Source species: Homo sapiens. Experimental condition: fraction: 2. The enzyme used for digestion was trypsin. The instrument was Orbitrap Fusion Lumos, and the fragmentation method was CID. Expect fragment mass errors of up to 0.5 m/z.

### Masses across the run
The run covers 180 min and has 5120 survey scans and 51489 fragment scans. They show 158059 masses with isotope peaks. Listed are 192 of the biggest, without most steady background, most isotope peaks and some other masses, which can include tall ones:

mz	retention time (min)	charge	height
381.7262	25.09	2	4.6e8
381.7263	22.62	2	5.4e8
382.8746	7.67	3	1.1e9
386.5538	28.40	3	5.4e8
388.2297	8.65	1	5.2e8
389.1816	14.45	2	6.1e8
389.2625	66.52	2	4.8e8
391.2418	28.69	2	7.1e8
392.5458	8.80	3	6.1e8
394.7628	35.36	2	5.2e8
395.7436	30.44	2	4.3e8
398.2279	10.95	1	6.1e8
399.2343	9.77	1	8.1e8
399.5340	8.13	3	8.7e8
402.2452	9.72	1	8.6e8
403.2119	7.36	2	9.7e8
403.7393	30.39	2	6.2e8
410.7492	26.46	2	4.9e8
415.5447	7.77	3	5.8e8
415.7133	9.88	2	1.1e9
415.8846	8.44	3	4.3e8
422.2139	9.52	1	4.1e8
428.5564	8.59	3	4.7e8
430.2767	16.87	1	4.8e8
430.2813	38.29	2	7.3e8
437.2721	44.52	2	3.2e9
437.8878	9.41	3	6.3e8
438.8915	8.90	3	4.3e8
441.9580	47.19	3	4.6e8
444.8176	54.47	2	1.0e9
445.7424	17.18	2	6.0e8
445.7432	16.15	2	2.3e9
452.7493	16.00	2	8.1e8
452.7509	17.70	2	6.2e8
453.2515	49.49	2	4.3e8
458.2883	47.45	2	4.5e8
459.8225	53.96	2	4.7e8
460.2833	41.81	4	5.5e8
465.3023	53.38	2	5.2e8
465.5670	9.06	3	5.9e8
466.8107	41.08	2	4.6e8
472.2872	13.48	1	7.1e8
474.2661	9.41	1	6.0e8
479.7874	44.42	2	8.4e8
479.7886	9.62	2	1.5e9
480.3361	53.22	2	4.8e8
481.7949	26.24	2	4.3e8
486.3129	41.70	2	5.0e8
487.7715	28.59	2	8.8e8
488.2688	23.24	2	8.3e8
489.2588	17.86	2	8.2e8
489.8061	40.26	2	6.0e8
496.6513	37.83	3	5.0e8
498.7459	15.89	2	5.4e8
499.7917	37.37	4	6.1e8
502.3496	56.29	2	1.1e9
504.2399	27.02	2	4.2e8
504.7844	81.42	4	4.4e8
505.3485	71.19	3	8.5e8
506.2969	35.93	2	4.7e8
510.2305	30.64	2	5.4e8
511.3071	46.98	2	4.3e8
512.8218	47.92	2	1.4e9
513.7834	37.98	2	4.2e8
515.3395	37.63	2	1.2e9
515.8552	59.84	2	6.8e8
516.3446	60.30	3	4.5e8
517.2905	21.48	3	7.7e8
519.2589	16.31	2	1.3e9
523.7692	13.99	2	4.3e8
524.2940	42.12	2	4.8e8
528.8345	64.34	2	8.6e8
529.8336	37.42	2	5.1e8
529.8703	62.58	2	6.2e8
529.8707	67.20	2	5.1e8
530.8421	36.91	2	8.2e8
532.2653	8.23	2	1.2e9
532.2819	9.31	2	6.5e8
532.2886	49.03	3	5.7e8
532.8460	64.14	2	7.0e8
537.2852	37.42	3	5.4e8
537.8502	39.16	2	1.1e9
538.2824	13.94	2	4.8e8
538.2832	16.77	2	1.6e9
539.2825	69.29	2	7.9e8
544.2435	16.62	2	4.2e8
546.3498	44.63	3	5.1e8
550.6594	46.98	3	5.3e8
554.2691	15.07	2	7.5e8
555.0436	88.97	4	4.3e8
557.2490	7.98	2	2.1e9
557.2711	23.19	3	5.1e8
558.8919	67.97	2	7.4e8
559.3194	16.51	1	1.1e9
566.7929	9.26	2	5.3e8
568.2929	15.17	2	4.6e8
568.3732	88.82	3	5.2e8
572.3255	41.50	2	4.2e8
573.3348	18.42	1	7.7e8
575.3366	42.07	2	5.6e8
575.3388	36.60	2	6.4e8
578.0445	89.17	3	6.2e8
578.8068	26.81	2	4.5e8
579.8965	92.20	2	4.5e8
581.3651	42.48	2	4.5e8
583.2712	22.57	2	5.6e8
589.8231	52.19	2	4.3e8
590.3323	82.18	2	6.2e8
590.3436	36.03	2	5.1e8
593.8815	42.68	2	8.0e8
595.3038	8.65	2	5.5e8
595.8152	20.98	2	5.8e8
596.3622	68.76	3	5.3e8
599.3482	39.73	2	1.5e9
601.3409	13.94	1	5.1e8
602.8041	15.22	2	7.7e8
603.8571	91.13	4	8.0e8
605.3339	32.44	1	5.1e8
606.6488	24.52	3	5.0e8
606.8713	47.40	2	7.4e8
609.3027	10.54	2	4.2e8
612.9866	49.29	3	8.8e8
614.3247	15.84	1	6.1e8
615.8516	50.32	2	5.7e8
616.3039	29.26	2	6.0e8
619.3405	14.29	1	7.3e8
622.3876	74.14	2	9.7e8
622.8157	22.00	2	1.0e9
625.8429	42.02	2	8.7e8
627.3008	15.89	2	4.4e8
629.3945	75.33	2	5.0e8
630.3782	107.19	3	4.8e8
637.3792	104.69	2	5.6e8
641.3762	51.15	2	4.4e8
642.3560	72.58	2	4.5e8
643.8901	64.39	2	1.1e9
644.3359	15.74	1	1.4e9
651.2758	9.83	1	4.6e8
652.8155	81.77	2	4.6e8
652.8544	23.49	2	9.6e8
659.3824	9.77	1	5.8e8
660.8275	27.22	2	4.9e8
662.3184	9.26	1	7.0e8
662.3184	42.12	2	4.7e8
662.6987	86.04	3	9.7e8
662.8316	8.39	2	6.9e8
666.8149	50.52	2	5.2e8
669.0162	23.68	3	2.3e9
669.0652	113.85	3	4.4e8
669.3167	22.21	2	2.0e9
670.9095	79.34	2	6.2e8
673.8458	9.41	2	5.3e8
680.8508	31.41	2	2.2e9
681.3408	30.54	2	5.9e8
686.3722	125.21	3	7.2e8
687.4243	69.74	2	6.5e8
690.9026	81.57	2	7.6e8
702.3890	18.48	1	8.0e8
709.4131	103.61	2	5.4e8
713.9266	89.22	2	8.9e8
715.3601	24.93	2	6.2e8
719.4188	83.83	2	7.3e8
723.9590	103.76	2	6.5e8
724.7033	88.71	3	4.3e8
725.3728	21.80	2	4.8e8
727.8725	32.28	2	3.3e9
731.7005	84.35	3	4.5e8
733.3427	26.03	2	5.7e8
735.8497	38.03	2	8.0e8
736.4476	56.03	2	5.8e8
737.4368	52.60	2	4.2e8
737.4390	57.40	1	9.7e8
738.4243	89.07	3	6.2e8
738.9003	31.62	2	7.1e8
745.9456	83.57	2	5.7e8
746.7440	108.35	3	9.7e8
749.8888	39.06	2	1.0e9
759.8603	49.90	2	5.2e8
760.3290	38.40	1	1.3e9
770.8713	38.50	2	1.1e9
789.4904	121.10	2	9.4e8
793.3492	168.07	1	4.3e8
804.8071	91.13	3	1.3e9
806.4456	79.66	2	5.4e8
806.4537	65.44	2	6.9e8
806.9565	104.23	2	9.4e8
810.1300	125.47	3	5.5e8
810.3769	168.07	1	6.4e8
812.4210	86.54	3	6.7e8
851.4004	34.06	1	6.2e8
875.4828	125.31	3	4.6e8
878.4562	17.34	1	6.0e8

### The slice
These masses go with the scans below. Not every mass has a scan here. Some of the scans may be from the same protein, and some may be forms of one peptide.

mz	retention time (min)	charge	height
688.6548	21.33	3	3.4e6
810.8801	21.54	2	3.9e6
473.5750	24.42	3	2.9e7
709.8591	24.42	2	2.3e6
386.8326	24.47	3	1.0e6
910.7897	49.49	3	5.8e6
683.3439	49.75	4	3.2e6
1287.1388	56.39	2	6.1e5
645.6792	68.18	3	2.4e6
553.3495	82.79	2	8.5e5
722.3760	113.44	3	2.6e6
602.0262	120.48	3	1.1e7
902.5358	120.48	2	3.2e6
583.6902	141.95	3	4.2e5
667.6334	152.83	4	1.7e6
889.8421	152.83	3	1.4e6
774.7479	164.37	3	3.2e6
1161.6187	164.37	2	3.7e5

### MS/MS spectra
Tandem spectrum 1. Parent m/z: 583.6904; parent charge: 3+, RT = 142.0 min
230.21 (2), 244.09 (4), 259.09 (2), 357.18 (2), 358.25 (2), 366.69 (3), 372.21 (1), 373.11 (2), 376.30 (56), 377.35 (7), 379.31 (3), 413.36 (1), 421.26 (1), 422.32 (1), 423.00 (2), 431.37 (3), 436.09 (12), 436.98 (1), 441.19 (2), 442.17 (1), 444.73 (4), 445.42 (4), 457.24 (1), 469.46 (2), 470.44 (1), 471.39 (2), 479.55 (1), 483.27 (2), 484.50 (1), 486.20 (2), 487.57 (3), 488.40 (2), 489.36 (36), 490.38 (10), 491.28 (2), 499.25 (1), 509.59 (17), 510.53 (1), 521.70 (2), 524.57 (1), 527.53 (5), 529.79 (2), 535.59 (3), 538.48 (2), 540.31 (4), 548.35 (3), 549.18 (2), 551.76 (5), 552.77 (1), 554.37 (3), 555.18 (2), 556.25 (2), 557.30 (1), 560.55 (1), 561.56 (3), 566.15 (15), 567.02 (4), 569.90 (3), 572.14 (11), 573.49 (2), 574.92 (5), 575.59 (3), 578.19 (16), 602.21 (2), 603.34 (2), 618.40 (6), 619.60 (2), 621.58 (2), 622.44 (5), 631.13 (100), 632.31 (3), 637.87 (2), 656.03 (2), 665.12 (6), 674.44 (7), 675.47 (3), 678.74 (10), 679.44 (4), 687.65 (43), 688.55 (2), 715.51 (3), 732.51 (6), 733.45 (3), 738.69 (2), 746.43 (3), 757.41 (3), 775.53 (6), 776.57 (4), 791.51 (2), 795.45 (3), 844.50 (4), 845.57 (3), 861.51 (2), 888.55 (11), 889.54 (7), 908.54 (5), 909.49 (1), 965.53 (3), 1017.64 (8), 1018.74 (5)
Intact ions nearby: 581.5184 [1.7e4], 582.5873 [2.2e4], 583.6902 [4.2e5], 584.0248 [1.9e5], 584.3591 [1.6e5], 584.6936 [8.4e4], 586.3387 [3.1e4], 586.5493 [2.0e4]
Peptide: [+229.1629]-AFLLTIENELK[+229.1629] (very strong, 99%)
Ion assignments:
ion	m/z
y1	376.30
y1 13C	377.35
b6-H2O++	436.09
y2-H2O	471.39
y2	489.36
y2 13C	490.38
b7++	509.59
y7++	538.48
b8++	566.15
y3	618.40
b9++	631.13
b4	674.44
b4 13C	675.47
b10++	687.65
y4	732.51
y4 13C	733.45
b5	775.53
y5	861.51
b6	888.55
b6 13C	889.54
b7	1017.64
b7 13C	1018.74

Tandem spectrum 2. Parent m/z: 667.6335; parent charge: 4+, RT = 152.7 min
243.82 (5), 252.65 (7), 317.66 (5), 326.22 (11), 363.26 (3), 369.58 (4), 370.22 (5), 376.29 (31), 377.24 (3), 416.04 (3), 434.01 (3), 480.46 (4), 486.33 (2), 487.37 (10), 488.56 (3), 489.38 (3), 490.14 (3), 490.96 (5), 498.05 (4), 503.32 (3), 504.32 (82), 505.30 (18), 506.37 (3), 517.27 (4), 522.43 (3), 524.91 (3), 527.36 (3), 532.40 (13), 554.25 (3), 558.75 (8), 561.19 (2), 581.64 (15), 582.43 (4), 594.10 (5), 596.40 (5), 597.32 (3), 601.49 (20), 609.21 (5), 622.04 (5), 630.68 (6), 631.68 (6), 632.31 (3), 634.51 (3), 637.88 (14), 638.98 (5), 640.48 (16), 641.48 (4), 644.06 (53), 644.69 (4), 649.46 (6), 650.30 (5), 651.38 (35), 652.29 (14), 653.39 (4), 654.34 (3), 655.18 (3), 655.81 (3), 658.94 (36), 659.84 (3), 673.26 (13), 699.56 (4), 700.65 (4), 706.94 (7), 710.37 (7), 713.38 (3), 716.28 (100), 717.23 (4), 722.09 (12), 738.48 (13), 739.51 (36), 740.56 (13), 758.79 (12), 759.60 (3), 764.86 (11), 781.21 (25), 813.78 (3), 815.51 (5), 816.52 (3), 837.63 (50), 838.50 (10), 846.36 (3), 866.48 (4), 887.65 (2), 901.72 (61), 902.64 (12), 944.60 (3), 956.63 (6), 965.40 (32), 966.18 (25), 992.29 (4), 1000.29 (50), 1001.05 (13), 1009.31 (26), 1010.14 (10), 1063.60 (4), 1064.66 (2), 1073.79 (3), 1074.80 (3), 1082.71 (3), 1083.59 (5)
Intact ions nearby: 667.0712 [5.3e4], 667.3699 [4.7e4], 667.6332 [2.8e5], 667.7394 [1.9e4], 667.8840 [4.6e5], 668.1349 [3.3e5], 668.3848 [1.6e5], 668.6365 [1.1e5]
Peptide: [+229.1629]-ILALVPETIHDELQQSFQK[+229.1629] (very strong, 99%)
Ion assignments:
ion	m/z
y3++	326.22
y1	376.29
y1 13C	377.24
y2-H2O	486.33
y2-NH3	487.37
y2-NH3 13C	488.56
y2	504.32
y2 13C	505.30
b3	527.36
b9-H2O++	581.64
b4	640.48
b4 13C	641.48
y3	651.38
y3 13C	652.29
b10++	658.94
b11++	716.28
y4	738.48
b5	739.51
b5 13C	740.56
b12++	781.21
b13++	837.63
y5	866.48
b14++	901.72
b15++ or y14++	965.40
b16-H2O++	1000.29
b16++	1009.31

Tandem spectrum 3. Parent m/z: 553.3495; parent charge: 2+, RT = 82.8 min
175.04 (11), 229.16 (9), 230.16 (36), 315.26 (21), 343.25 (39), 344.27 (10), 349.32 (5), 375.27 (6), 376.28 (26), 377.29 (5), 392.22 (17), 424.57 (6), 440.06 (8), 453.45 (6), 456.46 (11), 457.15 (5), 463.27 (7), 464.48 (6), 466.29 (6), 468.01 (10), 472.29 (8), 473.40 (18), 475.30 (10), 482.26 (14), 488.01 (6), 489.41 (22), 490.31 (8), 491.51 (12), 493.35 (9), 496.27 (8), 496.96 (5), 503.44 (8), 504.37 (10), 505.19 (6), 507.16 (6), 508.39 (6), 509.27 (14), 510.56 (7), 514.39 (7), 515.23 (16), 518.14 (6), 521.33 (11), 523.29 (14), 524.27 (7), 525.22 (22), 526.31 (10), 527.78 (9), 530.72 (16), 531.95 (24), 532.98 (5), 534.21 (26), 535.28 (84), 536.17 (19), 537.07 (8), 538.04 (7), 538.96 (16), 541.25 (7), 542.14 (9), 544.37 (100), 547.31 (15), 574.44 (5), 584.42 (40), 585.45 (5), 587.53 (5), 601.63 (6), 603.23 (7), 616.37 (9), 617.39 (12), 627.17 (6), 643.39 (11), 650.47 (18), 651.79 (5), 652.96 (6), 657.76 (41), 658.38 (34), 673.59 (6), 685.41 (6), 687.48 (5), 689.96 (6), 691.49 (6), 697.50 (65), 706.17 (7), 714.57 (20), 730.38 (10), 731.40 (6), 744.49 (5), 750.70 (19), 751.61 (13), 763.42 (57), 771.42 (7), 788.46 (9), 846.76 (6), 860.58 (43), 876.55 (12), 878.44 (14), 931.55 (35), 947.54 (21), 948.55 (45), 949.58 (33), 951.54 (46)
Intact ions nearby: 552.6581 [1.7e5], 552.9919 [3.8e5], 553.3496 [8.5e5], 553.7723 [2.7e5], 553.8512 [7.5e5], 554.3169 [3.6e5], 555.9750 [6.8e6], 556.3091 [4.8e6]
Peptide: [+229.1629]-LIQLYAR (moderate, 80%) / [+229.1629]-ILQLYAR (very weak, 10%)
Mass alone cannot separate the I and L versions.
Ion assignments, taking the likeliest candidate:
ion	m/z
y1	175.04
y2-NH3	229.16
a1	315.26
b1	343.25
y3-NH3	392.22
b2	456.46
prec-H2O++	544.37
b3	584.42
b3 13C	585.45
y5	650.47
b4	697.50
y6	763.42
b5	860.58
b6	931.55

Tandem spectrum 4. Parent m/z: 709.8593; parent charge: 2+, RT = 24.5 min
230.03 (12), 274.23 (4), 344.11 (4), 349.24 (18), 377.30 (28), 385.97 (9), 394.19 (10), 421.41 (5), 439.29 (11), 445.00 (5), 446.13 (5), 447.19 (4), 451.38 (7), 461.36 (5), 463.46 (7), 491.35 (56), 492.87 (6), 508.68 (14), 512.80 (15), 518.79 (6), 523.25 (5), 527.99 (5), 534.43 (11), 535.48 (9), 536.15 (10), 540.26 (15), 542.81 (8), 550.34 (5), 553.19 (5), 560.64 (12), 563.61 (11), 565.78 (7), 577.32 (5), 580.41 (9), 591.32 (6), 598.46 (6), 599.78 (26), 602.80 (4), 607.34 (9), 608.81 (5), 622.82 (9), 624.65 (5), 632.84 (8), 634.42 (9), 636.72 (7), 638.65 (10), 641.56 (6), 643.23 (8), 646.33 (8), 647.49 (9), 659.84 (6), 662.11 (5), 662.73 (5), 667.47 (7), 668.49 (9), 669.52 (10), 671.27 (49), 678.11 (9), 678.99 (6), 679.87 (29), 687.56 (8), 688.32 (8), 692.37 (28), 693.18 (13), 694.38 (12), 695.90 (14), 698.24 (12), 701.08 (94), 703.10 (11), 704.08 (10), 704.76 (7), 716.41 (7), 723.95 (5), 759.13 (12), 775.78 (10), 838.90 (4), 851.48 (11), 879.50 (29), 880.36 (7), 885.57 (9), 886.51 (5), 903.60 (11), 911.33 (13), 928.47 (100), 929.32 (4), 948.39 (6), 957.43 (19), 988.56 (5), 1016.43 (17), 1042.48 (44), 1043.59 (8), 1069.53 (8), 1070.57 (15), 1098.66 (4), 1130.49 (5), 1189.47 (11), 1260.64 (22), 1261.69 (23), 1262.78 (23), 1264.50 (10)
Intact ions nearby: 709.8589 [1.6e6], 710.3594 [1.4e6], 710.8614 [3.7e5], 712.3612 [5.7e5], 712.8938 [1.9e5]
Peptide: [+229.1629]-FNPQYHNNR (very strong, 99%)
Ion assignments:
ion	m/z
a1	349.24
b1	377.30
a2	463.46
b2	491.35
y4-NH3	523.25
y4	540.26
prec-H2O++	701.08
b4	716.41
a5	851.48
b5	879.50
b5 13C	880.36
y7	928.47
y7 13C	929.32
a6	988.56
b6	1016.43
y8	1042.48
y8 13C	1043.59
b7	1130.49

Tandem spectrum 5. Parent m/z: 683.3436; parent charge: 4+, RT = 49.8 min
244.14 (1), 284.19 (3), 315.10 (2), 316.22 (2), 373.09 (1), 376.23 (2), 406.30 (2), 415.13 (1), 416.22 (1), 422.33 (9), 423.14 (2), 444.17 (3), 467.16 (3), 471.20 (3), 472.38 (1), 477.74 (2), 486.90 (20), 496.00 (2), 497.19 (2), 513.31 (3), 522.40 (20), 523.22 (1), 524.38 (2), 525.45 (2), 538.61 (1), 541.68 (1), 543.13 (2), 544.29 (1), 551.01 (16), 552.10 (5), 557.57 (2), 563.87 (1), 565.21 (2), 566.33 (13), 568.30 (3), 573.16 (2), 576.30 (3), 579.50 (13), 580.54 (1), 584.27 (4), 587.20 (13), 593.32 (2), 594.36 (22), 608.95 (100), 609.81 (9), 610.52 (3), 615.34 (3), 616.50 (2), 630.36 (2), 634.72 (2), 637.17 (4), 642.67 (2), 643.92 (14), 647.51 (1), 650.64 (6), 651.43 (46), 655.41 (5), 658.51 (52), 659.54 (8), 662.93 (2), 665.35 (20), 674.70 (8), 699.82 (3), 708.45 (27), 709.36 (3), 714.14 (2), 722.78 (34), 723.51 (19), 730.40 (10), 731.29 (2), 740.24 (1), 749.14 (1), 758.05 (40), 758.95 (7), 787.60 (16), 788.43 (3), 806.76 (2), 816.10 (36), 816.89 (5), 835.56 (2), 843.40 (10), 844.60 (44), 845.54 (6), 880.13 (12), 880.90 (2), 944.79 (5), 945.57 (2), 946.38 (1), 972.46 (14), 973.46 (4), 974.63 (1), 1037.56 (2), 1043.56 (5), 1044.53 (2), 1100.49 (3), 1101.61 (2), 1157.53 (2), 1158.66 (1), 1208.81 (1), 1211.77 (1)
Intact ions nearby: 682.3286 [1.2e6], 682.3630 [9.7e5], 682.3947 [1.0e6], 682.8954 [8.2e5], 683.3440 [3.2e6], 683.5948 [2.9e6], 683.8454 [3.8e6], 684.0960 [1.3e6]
Peptide: [+229.1629]-GQEADLEAGGEEVPEAN[+0.9840]GSAGK[+229.1629]R (weak, 50%)
Ion assignments:
ion	m/z
b6++	422.33
b7++ or y8-H2O++	486.90
b8++	522.40
b9++	551.01
b10++	579.50
y16+++ or a4	587.20
y10++	608.95
b4	615.34
b11++	643.92
y11++	658.51
b12++	708.45
y12++	722.78
b5 or y5-NH3	730.40
b13++	758.05
y13++	787.60
y14++	816.10
b6	843.40
y15++	844.60
y16++	880.13
b7	972.46
b7 13C	973.46
b8	1043.56
b8 13C	1044.53
b9	1100.49

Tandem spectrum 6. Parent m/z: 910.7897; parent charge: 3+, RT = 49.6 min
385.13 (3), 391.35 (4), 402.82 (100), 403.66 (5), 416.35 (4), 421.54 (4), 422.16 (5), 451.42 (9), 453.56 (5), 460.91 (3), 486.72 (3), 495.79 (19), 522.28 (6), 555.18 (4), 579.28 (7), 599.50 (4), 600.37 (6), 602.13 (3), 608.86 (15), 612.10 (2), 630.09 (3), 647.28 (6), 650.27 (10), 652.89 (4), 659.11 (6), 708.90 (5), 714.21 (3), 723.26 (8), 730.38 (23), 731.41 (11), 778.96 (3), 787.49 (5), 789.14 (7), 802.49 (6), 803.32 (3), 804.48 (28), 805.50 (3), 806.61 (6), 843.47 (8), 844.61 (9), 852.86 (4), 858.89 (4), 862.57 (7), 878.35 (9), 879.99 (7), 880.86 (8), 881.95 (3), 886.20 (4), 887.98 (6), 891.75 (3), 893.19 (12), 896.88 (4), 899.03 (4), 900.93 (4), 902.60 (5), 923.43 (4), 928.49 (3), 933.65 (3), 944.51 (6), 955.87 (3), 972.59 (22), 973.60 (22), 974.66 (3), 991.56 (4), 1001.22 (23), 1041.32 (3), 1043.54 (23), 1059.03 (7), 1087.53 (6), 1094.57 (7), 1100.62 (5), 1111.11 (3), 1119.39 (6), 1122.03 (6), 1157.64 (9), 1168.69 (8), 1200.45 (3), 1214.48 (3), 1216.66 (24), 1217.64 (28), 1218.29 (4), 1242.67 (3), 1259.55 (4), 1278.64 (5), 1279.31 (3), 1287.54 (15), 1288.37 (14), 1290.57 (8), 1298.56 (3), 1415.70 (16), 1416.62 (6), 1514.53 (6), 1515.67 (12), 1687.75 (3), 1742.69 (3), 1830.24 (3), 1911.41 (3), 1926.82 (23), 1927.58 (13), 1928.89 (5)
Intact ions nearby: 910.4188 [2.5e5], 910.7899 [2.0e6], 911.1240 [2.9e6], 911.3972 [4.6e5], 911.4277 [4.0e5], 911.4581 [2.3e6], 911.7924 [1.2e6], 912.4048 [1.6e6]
Peptide: [+229.1629]-GQEADLEAGGEEVPEAN[+0.9840]GSAGK[+229.1629]R (strong, 95%)
Ion assignments:
ion	m/z
y6++	402.82
y8++	495.79
y10++	608.86
b5	730.38
b5 13C	731.41
y6	804.48
y6 13C	805.50
b6	843.47
y15++	844.61
y16++	879.99
b7 or y8-H2O	972.59
y8-NH3	973.60
y8-NH3 13C	974.66
y18++	1001.22
b8	1043.54
b9	1100.62
b10	1157.64
y10	1216.66
b22++	1278.64
b12	1415.70
b12 13C	1416.62
b17	1926.82

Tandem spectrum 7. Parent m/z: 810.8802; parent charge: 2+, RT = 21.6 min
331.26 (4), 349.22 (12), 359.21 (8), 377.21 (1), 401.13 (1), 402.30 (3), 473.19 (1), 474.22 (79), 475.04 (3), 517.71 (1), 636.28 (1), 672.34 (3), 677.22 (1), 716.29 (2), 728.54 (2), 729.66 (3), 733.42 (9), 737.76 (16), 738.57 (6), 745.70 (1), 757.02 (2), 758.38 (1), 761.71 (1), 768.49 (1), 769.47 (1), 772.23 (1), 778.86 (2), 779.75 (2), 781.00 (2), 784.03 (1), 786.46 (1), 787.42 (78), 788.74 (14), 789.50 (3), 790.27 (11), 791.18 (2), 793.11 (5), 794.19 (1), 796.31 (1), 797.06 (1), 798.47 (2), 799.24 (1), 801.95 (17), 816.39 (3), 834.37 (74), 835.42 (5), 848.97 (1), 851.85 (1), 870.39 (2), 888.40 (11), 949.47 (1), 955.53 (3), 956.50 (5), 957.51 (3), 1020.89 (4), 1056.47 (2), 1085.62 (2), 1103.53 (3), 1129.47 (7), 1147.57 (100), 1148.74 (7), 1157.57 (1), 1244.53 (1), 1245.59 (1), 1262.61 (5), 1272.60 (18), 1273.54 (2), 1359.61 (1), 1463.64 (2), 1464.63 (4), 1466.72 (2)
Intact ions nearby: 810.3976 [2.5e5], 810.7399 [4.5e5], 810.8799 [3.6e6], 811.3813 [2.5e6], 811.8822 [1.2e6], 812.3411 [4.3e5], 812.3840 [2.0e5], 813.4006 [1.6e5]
Peptide: [+229.1629]-EDPTDTPATDSSR (very strong, 99%)
Ion assignments:
ion	m/z
y3	349.22
b1	359.21
b2	474.22
b2 13C	475.04
b4	672.34
y7	733.42
b5	787.42
prec-H2O++	801.95
y8-H2O	816.39
y8	834.37
y8 13C	835.42
b6	888.40
y11-H2O	1129.47
y11	1147.57
y11 13C	1148.74
y12	1262.61
b10	1272.60
b10 13C	1273.54

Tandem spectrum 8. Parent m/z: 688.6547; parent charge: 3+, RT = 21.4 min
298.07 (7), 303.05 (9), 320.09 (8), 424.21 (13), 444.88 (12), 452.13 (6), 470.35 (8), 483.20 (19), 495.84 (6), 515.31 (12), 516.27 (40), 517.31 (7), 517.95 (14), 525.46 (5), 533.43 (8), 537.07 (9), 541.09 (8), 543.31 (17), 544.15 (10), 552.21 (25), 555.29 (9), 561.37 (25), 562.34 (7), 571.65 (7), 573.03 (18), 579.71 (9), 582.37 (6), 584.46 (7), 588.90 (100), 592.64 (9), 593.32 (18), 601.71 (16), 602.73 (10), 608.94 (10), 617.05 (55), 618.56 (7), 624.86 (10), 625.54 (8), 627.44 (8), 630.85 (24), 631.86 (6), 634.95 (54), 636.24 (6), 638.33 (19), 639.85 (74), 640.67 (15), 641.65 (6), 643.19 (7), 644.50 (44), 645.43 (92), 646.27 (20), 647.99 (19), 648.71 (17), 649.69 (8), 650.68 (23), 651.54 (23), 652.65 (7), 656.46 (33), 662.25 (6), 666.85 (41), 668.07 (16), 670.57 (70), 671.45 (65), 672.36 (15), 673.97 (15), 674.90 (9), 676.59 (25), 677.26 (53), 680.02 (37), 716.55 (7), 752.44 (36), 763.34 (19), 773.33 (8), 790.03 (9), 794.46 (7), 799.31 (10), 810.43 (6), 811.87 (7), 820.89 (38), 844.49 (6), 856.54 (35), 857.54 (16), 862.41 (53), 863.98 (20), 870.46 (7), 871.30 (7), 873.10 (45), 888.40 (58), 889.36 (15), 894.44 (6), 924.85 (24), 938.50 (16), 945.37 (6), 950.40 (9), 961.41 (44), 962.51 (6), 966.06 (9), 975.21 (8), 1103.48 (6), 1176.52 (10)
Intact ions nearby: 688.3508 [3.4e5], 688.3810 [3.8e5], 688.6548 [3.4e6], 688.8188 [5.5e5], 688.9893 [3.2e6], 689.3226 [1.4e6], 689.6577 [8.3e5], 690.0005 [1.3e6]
Peptide: no peptide assigned

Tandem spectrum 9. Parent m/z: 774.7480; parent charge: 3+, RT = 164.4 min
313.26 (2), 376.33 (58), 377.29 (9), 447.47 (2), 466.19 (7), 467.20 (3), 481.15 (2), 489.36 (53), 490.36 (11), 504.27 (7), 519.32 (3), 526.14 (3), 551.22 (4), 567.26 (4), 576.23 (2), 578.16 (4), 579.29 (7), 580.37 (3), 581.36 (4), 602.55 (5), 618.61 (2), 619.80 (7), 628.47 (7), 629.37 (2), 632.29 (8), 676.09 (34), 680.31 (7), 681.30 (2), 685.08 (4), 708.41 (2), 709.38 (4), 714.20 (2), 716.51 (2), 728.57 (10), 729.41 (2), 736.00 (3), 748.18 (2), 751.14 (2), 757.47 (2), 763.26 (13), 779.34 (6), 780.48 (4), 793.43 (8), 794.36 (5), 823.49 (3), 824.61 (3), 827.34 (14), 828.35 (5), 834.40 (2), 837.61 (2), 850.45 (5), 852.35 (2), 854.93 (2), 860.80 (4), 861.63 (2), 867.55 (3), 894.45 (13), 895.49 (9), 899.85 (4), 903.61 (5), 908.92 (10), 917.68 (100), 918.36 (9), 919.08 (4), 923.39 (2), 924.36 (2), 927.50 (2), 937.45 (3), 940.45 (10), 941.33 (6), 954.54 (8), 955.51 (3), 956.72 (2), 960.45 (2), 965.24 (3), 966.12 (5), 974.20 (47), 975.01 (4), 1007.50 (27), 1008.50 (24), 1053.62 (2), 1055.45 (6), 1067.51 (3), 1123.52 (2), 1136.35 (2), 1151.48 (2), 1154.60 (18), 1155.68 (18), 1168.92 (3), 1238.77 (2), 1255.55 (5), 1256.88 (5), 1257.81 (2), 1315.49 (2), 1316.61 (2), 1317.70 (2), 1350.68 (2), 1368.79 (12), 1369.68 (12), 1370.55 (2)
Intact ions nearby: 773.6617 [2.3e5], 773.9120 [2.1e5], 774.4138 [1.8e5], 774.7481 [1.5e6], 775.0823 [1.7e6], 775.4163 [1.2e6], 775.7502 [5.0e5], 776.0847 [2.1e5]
Peptide: [+229.1629]-DSSLFDIFTLSC[+47.9847]NLLK[+229.1629] (strong, 90%)
Ion assignments:
ion	m/z
y1	376.33
y1 13C	377.29
y2	489.36
y2 13C	490.36
b3	519.32
y3	602.55
b9++	628.47
b4	632.29
b10-H2O++	676.09
b11++	728.57
b5	779.34
y5-NH3	850.45
y5	867.55
b6	894.45
b6 13C	895.49
b14-H2O++ or b14-NH3++	908.92
b14++	917.68
y6	954.54
y6 13C	955.51
b15++	974.20
b7	1007.50
y7	1067.51
b8	1154.60
b9	1255.55
b10	1368.79
b10 13C	1369.68

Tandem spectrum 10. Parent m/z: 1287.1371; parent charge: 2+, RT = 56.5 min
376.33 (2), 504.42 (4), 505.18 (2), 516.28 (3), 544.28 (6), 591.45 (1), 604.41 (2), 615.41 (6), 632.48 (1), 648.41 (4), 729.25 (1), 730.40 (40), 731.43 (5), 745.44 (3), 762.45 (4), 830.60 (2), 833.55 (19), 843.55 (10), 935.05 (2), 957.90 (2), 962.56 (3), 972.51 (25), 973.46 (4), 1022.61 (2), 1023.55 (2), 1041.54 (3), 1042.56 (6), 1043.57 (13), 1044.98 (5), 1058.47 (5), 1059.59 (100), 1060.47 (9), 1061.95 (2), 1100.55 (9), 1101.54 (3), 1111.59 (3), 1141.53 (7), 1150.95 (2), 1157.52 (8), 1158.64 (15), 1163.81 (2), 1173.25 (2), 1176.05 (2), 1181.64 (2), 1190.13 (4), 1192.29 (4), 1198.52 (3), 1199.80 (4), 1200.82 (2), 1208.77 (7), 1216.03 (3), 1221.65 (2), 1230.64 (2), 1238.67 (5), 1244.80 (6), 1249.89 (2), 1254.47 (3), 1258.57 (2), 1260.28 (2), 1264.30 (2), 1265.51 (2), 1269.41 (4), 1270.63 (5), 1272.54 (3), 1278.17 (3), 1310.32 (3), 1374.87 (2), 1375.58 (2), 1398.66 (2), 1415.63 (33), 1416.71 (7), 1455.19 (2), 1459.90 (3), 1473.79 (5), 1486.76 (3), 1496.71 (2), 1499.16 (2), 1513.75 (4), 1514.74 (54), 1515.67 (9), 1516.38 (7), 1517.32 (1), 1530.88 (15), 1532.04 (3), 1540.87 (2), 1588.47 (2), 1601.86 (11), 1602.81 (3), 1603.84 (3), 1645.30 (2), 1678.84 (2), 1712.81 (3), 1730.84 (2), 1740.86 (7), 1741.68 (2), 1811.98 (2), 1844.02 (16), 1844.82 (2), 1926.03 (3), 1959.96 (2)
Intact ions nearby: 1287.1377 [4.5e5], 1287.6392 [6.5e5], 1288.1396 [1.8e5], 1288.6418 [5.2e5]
Relative to scan 6, this peptide measures about 157.09 Da lighter. Recurring here: that scan's b5, b6, b8, b9, b10 and b12. Moved by the same mass: scan 6's y10 to 1059.59 (y9 here).
Peptide: [+229.1629]-GQEADLEAGGEEVPEANGSAGK[+229.1629] (very strong, 99%)
Ion assignments:
ion	m/z
y1	376.33
y3	504.42
a3	516.28
b3	544.28
y4	591.45
b4	615.41
y5	648.41
b5	730.40
b5 13C	731.43
y6-NH3	745.44
y6	762.45
y7	833.55
b6	843.55
y8	962.56
b7	972.51
b7 13C	973.46
y9-H2O	1041.54
y9-NH3	1042.56
b8	1043.57
y9	1059.59
y9 13C	1060.47
b9	1100.55
b9 13C	1101.54
b10	1157.52
y10	1158.64
y11-NH3	1270.63
prec-H2O++	1278.17
b12	1415.63
y13	1473.79
a13	1486.76
b13-H2O	1496.71
y14-NH3	1513.75
b13	1514.74
b13 13C	1515.67
y14	1530.88
y14 13C	1532.04
y15	1601.86
y15 13C	1602.81
y16	1730.84
b15	1740.86
b15 13C	1741.68
b16	1811.98
y17	1844.02
b17	1926.03

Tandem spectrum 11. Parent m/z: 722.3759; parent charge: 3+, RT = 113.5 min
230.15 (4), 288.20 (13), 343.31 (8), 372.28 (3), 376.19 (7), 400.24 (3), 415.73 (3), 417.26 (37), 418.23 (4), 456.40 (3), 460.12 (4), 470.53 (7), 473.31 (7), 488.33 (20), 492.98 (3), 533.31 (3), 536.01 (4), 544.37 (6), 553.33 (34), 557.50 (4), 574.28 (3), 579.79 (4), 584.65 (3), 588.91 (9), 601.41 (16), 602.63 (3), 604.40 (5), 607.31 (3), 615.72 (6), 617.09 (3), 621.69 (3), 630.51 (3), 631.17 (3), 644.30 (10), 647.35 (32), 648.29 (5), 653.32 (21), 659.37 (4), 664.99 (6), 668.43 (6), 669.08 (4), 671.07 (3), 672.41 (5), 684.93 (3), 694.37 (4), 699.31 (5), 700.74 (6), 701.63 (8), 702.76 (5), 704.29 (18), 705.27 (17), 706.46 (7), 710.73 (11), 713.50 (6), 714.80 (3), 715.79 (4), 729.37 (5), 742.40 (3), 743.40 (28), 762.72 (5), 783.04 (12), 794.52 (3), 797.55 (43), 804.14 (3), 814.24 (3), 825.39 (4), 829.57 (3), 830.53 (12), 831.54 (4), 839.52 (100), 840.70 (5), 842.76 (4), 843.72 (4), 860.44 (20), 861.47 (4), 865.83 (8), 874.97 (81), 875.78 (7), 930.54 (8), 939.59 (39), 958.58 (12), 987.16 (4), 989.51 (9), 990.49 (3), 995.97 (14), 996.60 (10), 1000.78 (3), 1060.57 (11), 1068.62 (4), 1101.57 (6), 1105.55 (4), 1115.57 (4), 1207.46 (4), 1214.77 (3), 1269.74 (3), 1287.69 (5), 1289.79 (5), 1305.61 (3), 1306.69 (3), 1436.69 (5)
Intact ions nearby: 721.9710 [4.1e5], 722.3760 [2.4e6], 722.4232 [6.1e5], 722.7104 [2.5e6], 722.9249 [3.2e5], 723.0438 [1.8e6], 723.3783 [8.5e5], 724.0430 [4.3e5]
Peptide: [+229.1629]-LTDLASQM[+15.9949]AEMQLAELR (very strong, 99%)
Ion assignments:
ion	m/z
y2	288.20
b1	343.31
y3-NH3	400.24
y3	417.26
y3 13C	418.23
y4	488.33
b8++	553.33
b9++	588.91
y5	601.41
y10++	604.40
b10-H2O++	644.30
b10++	653.32
y11++	668.43
b4	672.41
y6	729.37
b5	743.40
b12++	783.04
b6	830.53
b6 13C	831.54
b13++	839.52
y7	860.44
b14++	874.97
b15++	939.59
b7	958.58
y8	989.51
y8 13C	990.49
b16++	995.97
y9	1060.57
b8	1105.55
b10-H2O	1287.69
b10	1305.61
b10 13C	1306.69
b11	1436.69

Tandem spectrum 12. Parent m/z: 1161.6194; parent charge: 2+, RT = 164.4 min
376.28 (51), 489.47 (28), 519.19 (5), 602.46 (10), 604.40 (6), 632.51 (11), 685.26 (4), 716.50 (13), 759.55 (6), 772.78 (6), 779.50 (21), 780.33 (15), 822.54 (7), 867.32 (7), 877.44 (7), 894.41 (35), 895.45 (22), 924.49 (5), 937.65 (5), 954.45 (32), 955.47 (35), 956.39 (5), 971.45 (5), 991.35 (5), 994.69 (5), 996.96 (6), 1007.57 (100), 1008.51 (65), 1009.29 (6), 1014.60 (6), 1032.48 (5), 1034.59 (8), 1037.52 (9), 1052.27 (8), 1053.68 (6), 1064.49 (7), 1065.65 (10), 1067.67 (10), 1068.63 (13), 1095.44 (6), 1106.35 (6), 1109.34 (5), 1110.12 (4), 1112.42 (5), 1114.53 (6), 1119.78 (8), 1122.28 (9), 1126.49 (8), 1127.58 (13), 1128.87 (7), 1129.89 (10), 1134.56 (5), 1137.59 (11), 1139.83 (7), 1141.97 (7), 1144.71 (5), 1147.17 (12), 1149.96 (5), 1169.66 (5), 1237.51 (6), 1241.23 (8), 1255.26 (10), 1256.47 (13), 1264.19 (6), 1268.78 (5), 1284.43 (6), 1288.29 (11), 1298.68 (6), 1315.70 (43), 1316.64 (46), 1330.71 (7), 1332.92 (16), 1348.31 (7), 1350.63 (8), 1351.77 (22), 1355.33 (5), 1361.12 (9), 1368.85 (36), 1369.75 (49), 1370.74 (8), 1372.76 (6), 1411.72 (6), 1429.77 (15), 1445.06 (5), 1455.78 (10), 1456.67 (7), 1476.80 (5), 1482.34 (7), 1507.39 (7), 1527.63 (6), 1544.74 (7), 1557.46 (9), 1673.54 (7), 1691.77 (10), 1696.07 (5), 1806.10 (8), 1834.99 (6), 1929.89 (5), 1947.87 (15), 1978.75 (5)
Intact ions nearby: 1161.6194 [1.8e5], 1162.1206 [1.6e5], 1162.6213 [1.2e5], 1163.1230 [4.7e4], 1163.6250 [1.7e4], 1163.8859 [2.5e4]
Same neutral mass as scan 9, at another charge and at about the same time. Recurring here: scan 9's b7, b10, y1, y2, y3, y5, y6 and y7.
Peptide: [+229.1629]-DSSLFDIFTLSC[+47.9847]NLLK[+229.1629] (strong, 90%)
Ion assignments:
ion	m/z
y1	376.28
y2	489.47
b3	519.19
y3	602.46
a4	604.40
b4	632.51
y4	716.50
b5	779.50
y5	867.32
b6	894.41
b6 13C	895.45
y6	954.45
b7	1007.57
b7 13C	1008.51
y7	1067.67
b9-H2O	1237.51
y9-NH3	1298.68
y9	1315.70
b10-H2O	1350.63
b10	1368.85
y10-NH3	1411.72
b11	1455.78
b11 13C	1456.67
b15-NH3	1929.89

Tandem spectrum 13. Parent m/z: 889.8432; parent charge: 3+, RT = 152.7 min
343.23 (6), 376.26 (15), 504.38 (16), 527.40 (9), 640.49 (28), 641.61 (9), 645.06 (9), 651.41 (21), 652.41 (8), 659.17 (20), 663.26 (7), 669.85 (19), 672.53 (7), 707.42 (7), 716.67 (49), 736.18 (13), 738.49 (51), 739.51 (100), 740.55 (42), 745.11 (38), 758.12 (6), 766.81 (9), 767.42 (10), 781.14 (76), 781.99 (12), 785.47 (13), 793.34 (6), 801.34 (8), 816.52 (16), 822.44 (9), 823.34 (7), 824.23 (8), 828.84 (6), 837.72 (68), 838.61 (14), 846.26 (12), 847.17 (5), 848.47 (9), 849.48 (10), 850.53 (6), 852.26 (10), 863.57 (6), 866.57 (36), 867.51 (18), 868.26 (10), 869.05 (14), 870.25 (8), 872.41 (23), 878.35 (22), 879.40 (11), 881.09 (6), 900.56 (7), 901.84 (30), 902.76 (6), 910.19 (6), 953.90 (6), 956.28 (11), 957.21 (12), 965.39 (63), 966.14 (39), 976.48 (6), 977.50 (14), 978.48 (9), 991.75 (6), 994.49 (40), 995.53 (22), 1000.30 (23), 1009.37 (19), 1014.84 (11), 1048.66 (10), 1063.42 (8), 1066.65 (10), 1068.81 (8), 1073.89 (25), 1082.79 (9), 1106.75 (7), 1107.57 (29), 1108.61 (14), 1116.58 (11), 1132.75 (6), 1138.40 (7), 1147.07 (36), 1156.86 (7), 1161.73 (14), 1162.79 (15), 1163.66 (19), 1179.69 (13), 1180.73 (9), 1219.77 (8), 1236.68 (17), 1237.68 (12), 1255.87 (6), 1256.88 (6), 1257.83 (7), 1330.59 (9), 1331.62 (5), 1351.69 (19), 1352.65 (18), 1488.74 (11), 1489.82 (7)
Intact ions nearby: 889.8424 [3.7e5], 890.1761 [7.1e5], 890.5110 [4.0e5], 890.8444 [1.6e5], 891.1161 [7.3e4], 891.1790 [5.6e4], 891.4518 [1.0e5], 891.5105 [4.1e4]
The same neutral mass as scan 2, in a different charge state and at about the same time. The peaks in common include that scan's b13++, b14++, b16++, y1, y2, y3, y4 and y5.
Peptide: [+229.1629]-ILALVPETIHDELQQSFQK[+229.1629] (very strong, 99%)
Ion assignments:
ion	m/z
b1	343.23
y1	376.26
y2	504.38
b3	527.40
b4	640.49
b4 13C	641.61
y3	651.41
y3 13C	652.41
b10++	659.17
b11-H2O++	707.42
b11++	716.67
y4	738.49
b5	739.51
b5 13C	740.55
y10++	745.11
b12++	781.14
y11++	801.34
b13++	837.72
y5-H2O	848.47
y5-NH3	849.48
y5-NH3 13C	850.53
y12++	852.26
y5	866.57
y5 13C	867.51
b14++	901.84
y14++ or b15++	965.39
y6-H2O	976.48
y6-NH3	977.50
y6-NH3 13C	978.48
y6	994.49
y6 13C	995.53
b16++	1009.37
y15++	1014.84
b8-H2O	1048.66
b8	1066.65
b17++	1082.79
y17++	1106.75
y7	1107.57
y7 13C	1108.61
b18++	1147.07
b9-H2O	1161.73
b9	1179.69
b9 13C	1180.73
y8	1236.68
y8 13C	1237.68
y9	1351.69
y9 13C	1352.65
y10	1488.74
y10 13C	1489.82

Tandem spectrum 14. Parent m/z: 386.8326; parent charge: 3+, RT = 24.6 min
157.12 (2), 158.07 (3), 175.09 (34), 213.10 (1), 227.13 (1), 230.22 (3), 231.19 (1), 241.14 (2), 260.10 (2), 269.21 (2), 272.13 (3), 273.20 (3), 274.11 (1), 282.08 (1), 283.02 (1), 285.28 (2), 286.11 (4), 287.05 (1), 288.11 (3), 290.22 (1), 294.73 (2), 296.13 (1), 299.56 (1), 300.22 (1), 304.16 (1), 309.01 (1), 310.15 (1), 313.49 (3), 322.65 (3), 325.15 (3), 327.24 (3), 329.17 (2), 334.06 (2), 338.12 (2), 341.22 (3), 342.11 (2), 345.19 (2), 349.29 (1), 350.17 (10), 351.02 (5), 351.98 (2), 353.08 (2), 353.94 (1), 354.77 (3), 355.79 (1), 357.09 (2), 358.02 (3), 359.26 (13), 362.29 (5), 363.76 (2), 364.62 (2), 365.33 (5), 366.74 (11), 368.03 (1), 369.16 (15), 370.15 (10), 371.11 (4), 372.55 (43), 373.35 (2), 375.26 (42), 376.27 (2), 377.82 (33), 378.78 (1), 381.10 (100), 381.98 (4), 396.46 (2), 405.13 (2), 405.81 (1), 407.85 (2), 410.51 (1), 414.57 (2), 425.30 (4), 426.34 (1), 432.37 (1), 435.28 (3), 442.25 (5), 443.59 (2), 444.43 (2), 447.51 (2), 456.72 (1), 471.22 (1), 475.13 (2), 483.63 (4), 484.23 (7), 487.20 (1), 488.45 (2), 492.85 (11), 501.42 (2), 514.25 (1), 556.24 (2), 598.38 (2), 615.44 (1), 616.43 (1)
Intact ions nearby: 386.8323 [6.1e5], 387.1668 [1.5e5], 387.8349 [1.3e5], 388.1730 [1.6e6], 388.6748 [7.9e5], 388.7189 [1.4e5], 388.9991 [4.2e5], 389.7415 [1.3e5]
Peptide: unknown

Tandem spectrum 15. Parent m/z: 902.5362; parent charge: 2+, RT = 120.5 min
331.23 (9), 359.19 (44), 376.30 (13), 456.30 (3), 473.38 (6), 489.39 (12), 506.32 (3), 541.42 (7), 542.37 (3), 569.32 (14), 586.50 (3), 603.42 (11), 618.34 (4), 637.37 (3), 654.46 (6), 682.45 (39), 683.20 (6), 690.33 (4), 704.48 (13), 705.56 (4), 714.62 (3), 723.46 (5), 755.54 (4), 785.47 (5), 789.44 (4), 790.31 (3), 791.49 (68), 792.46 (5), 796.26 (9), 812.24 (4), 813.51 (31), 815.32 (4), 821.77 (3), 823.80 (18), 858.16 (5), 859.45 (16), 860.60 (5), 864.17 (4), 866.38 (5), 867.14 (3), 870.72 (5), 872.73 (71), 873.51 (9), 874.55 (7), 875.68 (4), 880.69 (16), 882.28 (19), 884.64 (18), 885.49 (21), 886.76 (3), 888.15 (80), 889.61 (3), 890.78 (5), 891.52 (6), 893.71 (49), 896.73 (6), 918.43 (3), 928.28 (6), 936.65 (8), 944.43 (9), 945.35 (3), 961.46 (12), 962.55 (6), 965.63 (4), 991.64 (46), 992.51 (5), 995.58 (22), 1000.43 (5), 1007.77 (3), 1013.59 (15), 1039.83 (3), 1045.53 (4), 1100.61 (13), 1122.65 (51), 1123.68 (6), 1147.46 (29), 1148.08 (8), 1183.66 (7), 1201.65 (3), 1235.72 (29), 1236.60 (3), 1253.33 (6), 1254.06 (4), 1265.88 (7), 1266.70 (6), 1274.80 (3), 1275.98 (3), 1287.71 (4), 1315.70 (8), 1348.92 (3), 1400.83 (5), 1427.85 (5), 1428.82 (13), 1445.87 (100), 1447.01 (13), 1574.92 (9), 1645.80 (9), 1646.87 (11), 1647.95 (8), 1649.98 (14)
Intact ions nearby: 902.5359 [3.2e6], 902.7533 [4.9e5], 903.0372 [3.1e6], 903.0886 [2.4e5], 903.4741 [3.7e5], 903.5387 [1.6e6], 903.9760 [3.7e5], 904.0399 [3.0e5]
Peptide: [+229.1629]-EPLLMSISTNLK[+229.1629] (very strong, 99%)
Ion assignments:
ion	m/z
a1	331.23
b1	359.19
y1	376.30
b2	456.30
y2	489.39
a3	541.42
b3	569.32
y3	603.42
y9++	618.34
a4	654.46
b4	682.45
y4	704.48
y4 13C	705.56
y11++	723.46
a5	785.47
y5	791.49
y5 13C	792.46
b5	813.51
prec-H2O++	893.71
y7	991.64
y7 13C	992.51
b7-H2O	995.58
b7	1013.59
b8	1100.61
y8	1122.65
y8 13C	1123.68
b9-H2O	1183.66
b9	1201.65
y9	1235.72
y9 13C	1236.60
a10	1287.71
b10	1315.70
y10	1348.92
a11	1400.83
y11-H2O	1427.85
b11	1428.82
y11	1445.87
y11 13C	1447.01

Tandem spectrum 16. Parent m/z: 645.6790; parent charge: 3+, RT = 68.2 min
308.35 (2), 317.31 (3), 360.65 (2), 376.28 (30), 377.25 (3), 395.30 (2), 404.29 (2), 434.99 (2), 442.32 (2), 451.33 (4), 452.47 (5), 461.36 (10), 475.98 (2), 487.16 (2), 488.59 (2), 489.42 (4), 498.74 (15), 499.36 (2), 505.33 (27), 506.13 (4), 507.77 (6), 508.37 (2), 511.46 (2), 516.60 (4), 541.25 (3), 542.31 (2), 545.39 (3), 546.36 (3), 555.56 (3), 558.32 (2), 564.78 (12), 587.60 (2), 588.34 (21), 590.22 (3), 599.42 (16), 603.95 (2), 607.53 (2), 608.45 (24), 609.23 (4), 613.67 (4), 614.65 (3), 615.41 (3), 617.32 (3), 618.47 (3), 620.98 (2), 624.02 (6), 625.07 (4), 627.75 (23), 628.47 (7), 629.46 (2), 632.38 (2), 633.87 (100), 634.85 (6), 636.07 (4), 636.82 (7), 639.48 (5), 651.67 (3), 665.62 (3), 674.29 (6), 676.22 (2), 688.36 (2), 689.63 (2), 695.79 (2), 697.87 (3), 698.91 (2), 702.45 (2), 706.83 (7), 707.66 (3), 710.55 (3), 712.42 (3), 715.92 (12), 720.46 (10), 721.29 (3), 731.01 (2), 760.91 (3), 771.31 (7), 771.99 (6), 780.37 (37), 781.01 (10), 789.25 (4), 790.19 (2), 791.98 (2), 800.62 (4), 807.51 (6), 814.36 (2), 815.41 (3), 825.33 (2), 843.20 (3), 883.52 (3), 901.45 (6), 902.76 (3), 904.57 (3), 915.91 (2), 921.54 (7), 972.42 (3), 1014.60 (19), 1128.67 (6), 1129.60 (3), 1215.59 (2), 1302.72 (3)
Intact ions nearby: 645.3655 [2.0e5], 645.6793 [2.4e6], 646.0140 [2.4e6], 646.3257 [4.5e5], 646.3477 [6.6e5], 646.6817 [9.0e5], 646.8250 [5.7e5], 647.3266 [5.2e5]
Peptide: [+229.1629]-VC[+57.0215]VPDTLNSSQEK[+229.1629] (very strong, 99%)
Ion assignments:
ion	m/z
y1	376.28
y1 13C	377.25
a2 or y6++	461.36
b7-H2O++	498.74
y2	505.33
y2 13C	506.13
b8++	564.78
b3	588.34
b9-H2O++	599.42
b9++	608.45
y3-H2O	615.41
b11++	715.92
y4	720.46
y4 13C	721.29
b12++	780.37
y5	807.51
b6-H2O	883.52
b6	901.45
y6	921.54
b7	1014.60
b8	1128.67
b8 13C	1129.60
b9	1215.59
b10	1302.72

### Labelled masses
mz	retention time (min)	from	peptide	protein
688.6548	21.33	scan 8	unlabelled	-
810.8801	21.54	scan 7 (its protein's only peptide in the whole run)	[+229.1629]-EDPTDTPATDSSR	DCAF5 (rests on one peptide)
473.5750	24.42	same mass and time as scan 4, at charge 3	[+229.1629]-FNPQYHNNR	SPATS2L
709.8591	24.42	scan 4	[+229.1629]-FNPQYHNNR	SPATS2L
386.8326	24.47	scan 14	unlabelled	-
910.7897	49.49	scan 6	[+229.1629]-GQEADLEAGGEEVPEAN[+0.9840]GSAGK[+229.1629]R	LYAR
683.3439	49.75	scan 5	[+229.1629]-GQEADLEAGGEEVPEAN[+0.9840]GSAGK[+229.1629]R (only a guess)	LYAR, if the peptide is right
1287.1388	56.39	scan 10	[+229.1629]-GQEADLEAGGEEVPEANGSAGK[+229.1629]	LYAR
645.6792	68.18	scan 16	[+229.1629]-VC[+57.0215]VPDTLNSSQEK[+229.1629]	KIF20B
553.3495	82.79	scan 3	[+229.1629]-LIQLYAR (I or L uncertain)	XPO7 (or a close relative)
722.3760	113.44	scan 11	[+229.1629]-LTDLASQM[+15.9949]AEMQLAELR	SPATS2L
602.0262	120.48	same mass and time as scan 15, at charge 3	[+229.1629]-EPLLMSISTNLK[+229.1629]	CNOT1
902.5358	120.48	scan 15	[+229.1629]-EPLLMSISTNLK[+229.1629]	CNOT1
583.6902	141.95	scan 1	[+229.1629]-AFLLTIENELK[+229.1629]	KIF20B
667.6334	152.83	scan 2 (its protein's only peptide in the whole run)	[+229.1629]-ILALVPETIHDELQQSFQK[+229.1629]	PRIM1 (rests on one peptide)
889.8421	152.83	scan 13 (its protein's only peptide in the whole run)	[+229.1629]-ILALVPETIHDELQQSFQK[+229.1629]	PRIM1 (rests on one peptide)
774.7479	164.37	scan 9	[+229.1629]-DSSLFDIFTLSC[+47.9847]NLLK[+229.1629]	XPO7
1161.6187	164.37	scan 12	[+229.1629]-DSSLFDIFTLSC[+47.9847]NLLK[+229.1629]	XPO7

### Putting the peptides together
- Scans 1 and 16: 2 peptides of Kinesin-like protein KIF20B (KIF20B, Q96Q89). These scans cover residues 479-491 and 889-899 of its 1820 residues.
- Scans 3, 9 and 12: 2 peptides of Exportin-7 (XPO7, Q9UIA9). These scans cover residues 108-114 and 183-198 of its 1087 residues. 1 of the peptides could also come from a close relative.
- Scans 4 and 11: 2 peptides of SPATS2-like protein (SPATS2L, Q9NUQ6). These scans cover residues 299-315 and 437-445 of its 558 residues.
- Scans 6 and 10: 2 peptides of Cell growth-regulating nucleolar protein (LYAR, Q9NX58). These scans cover residues 226-248 of its 379 residues. Scan 5 may belong here too.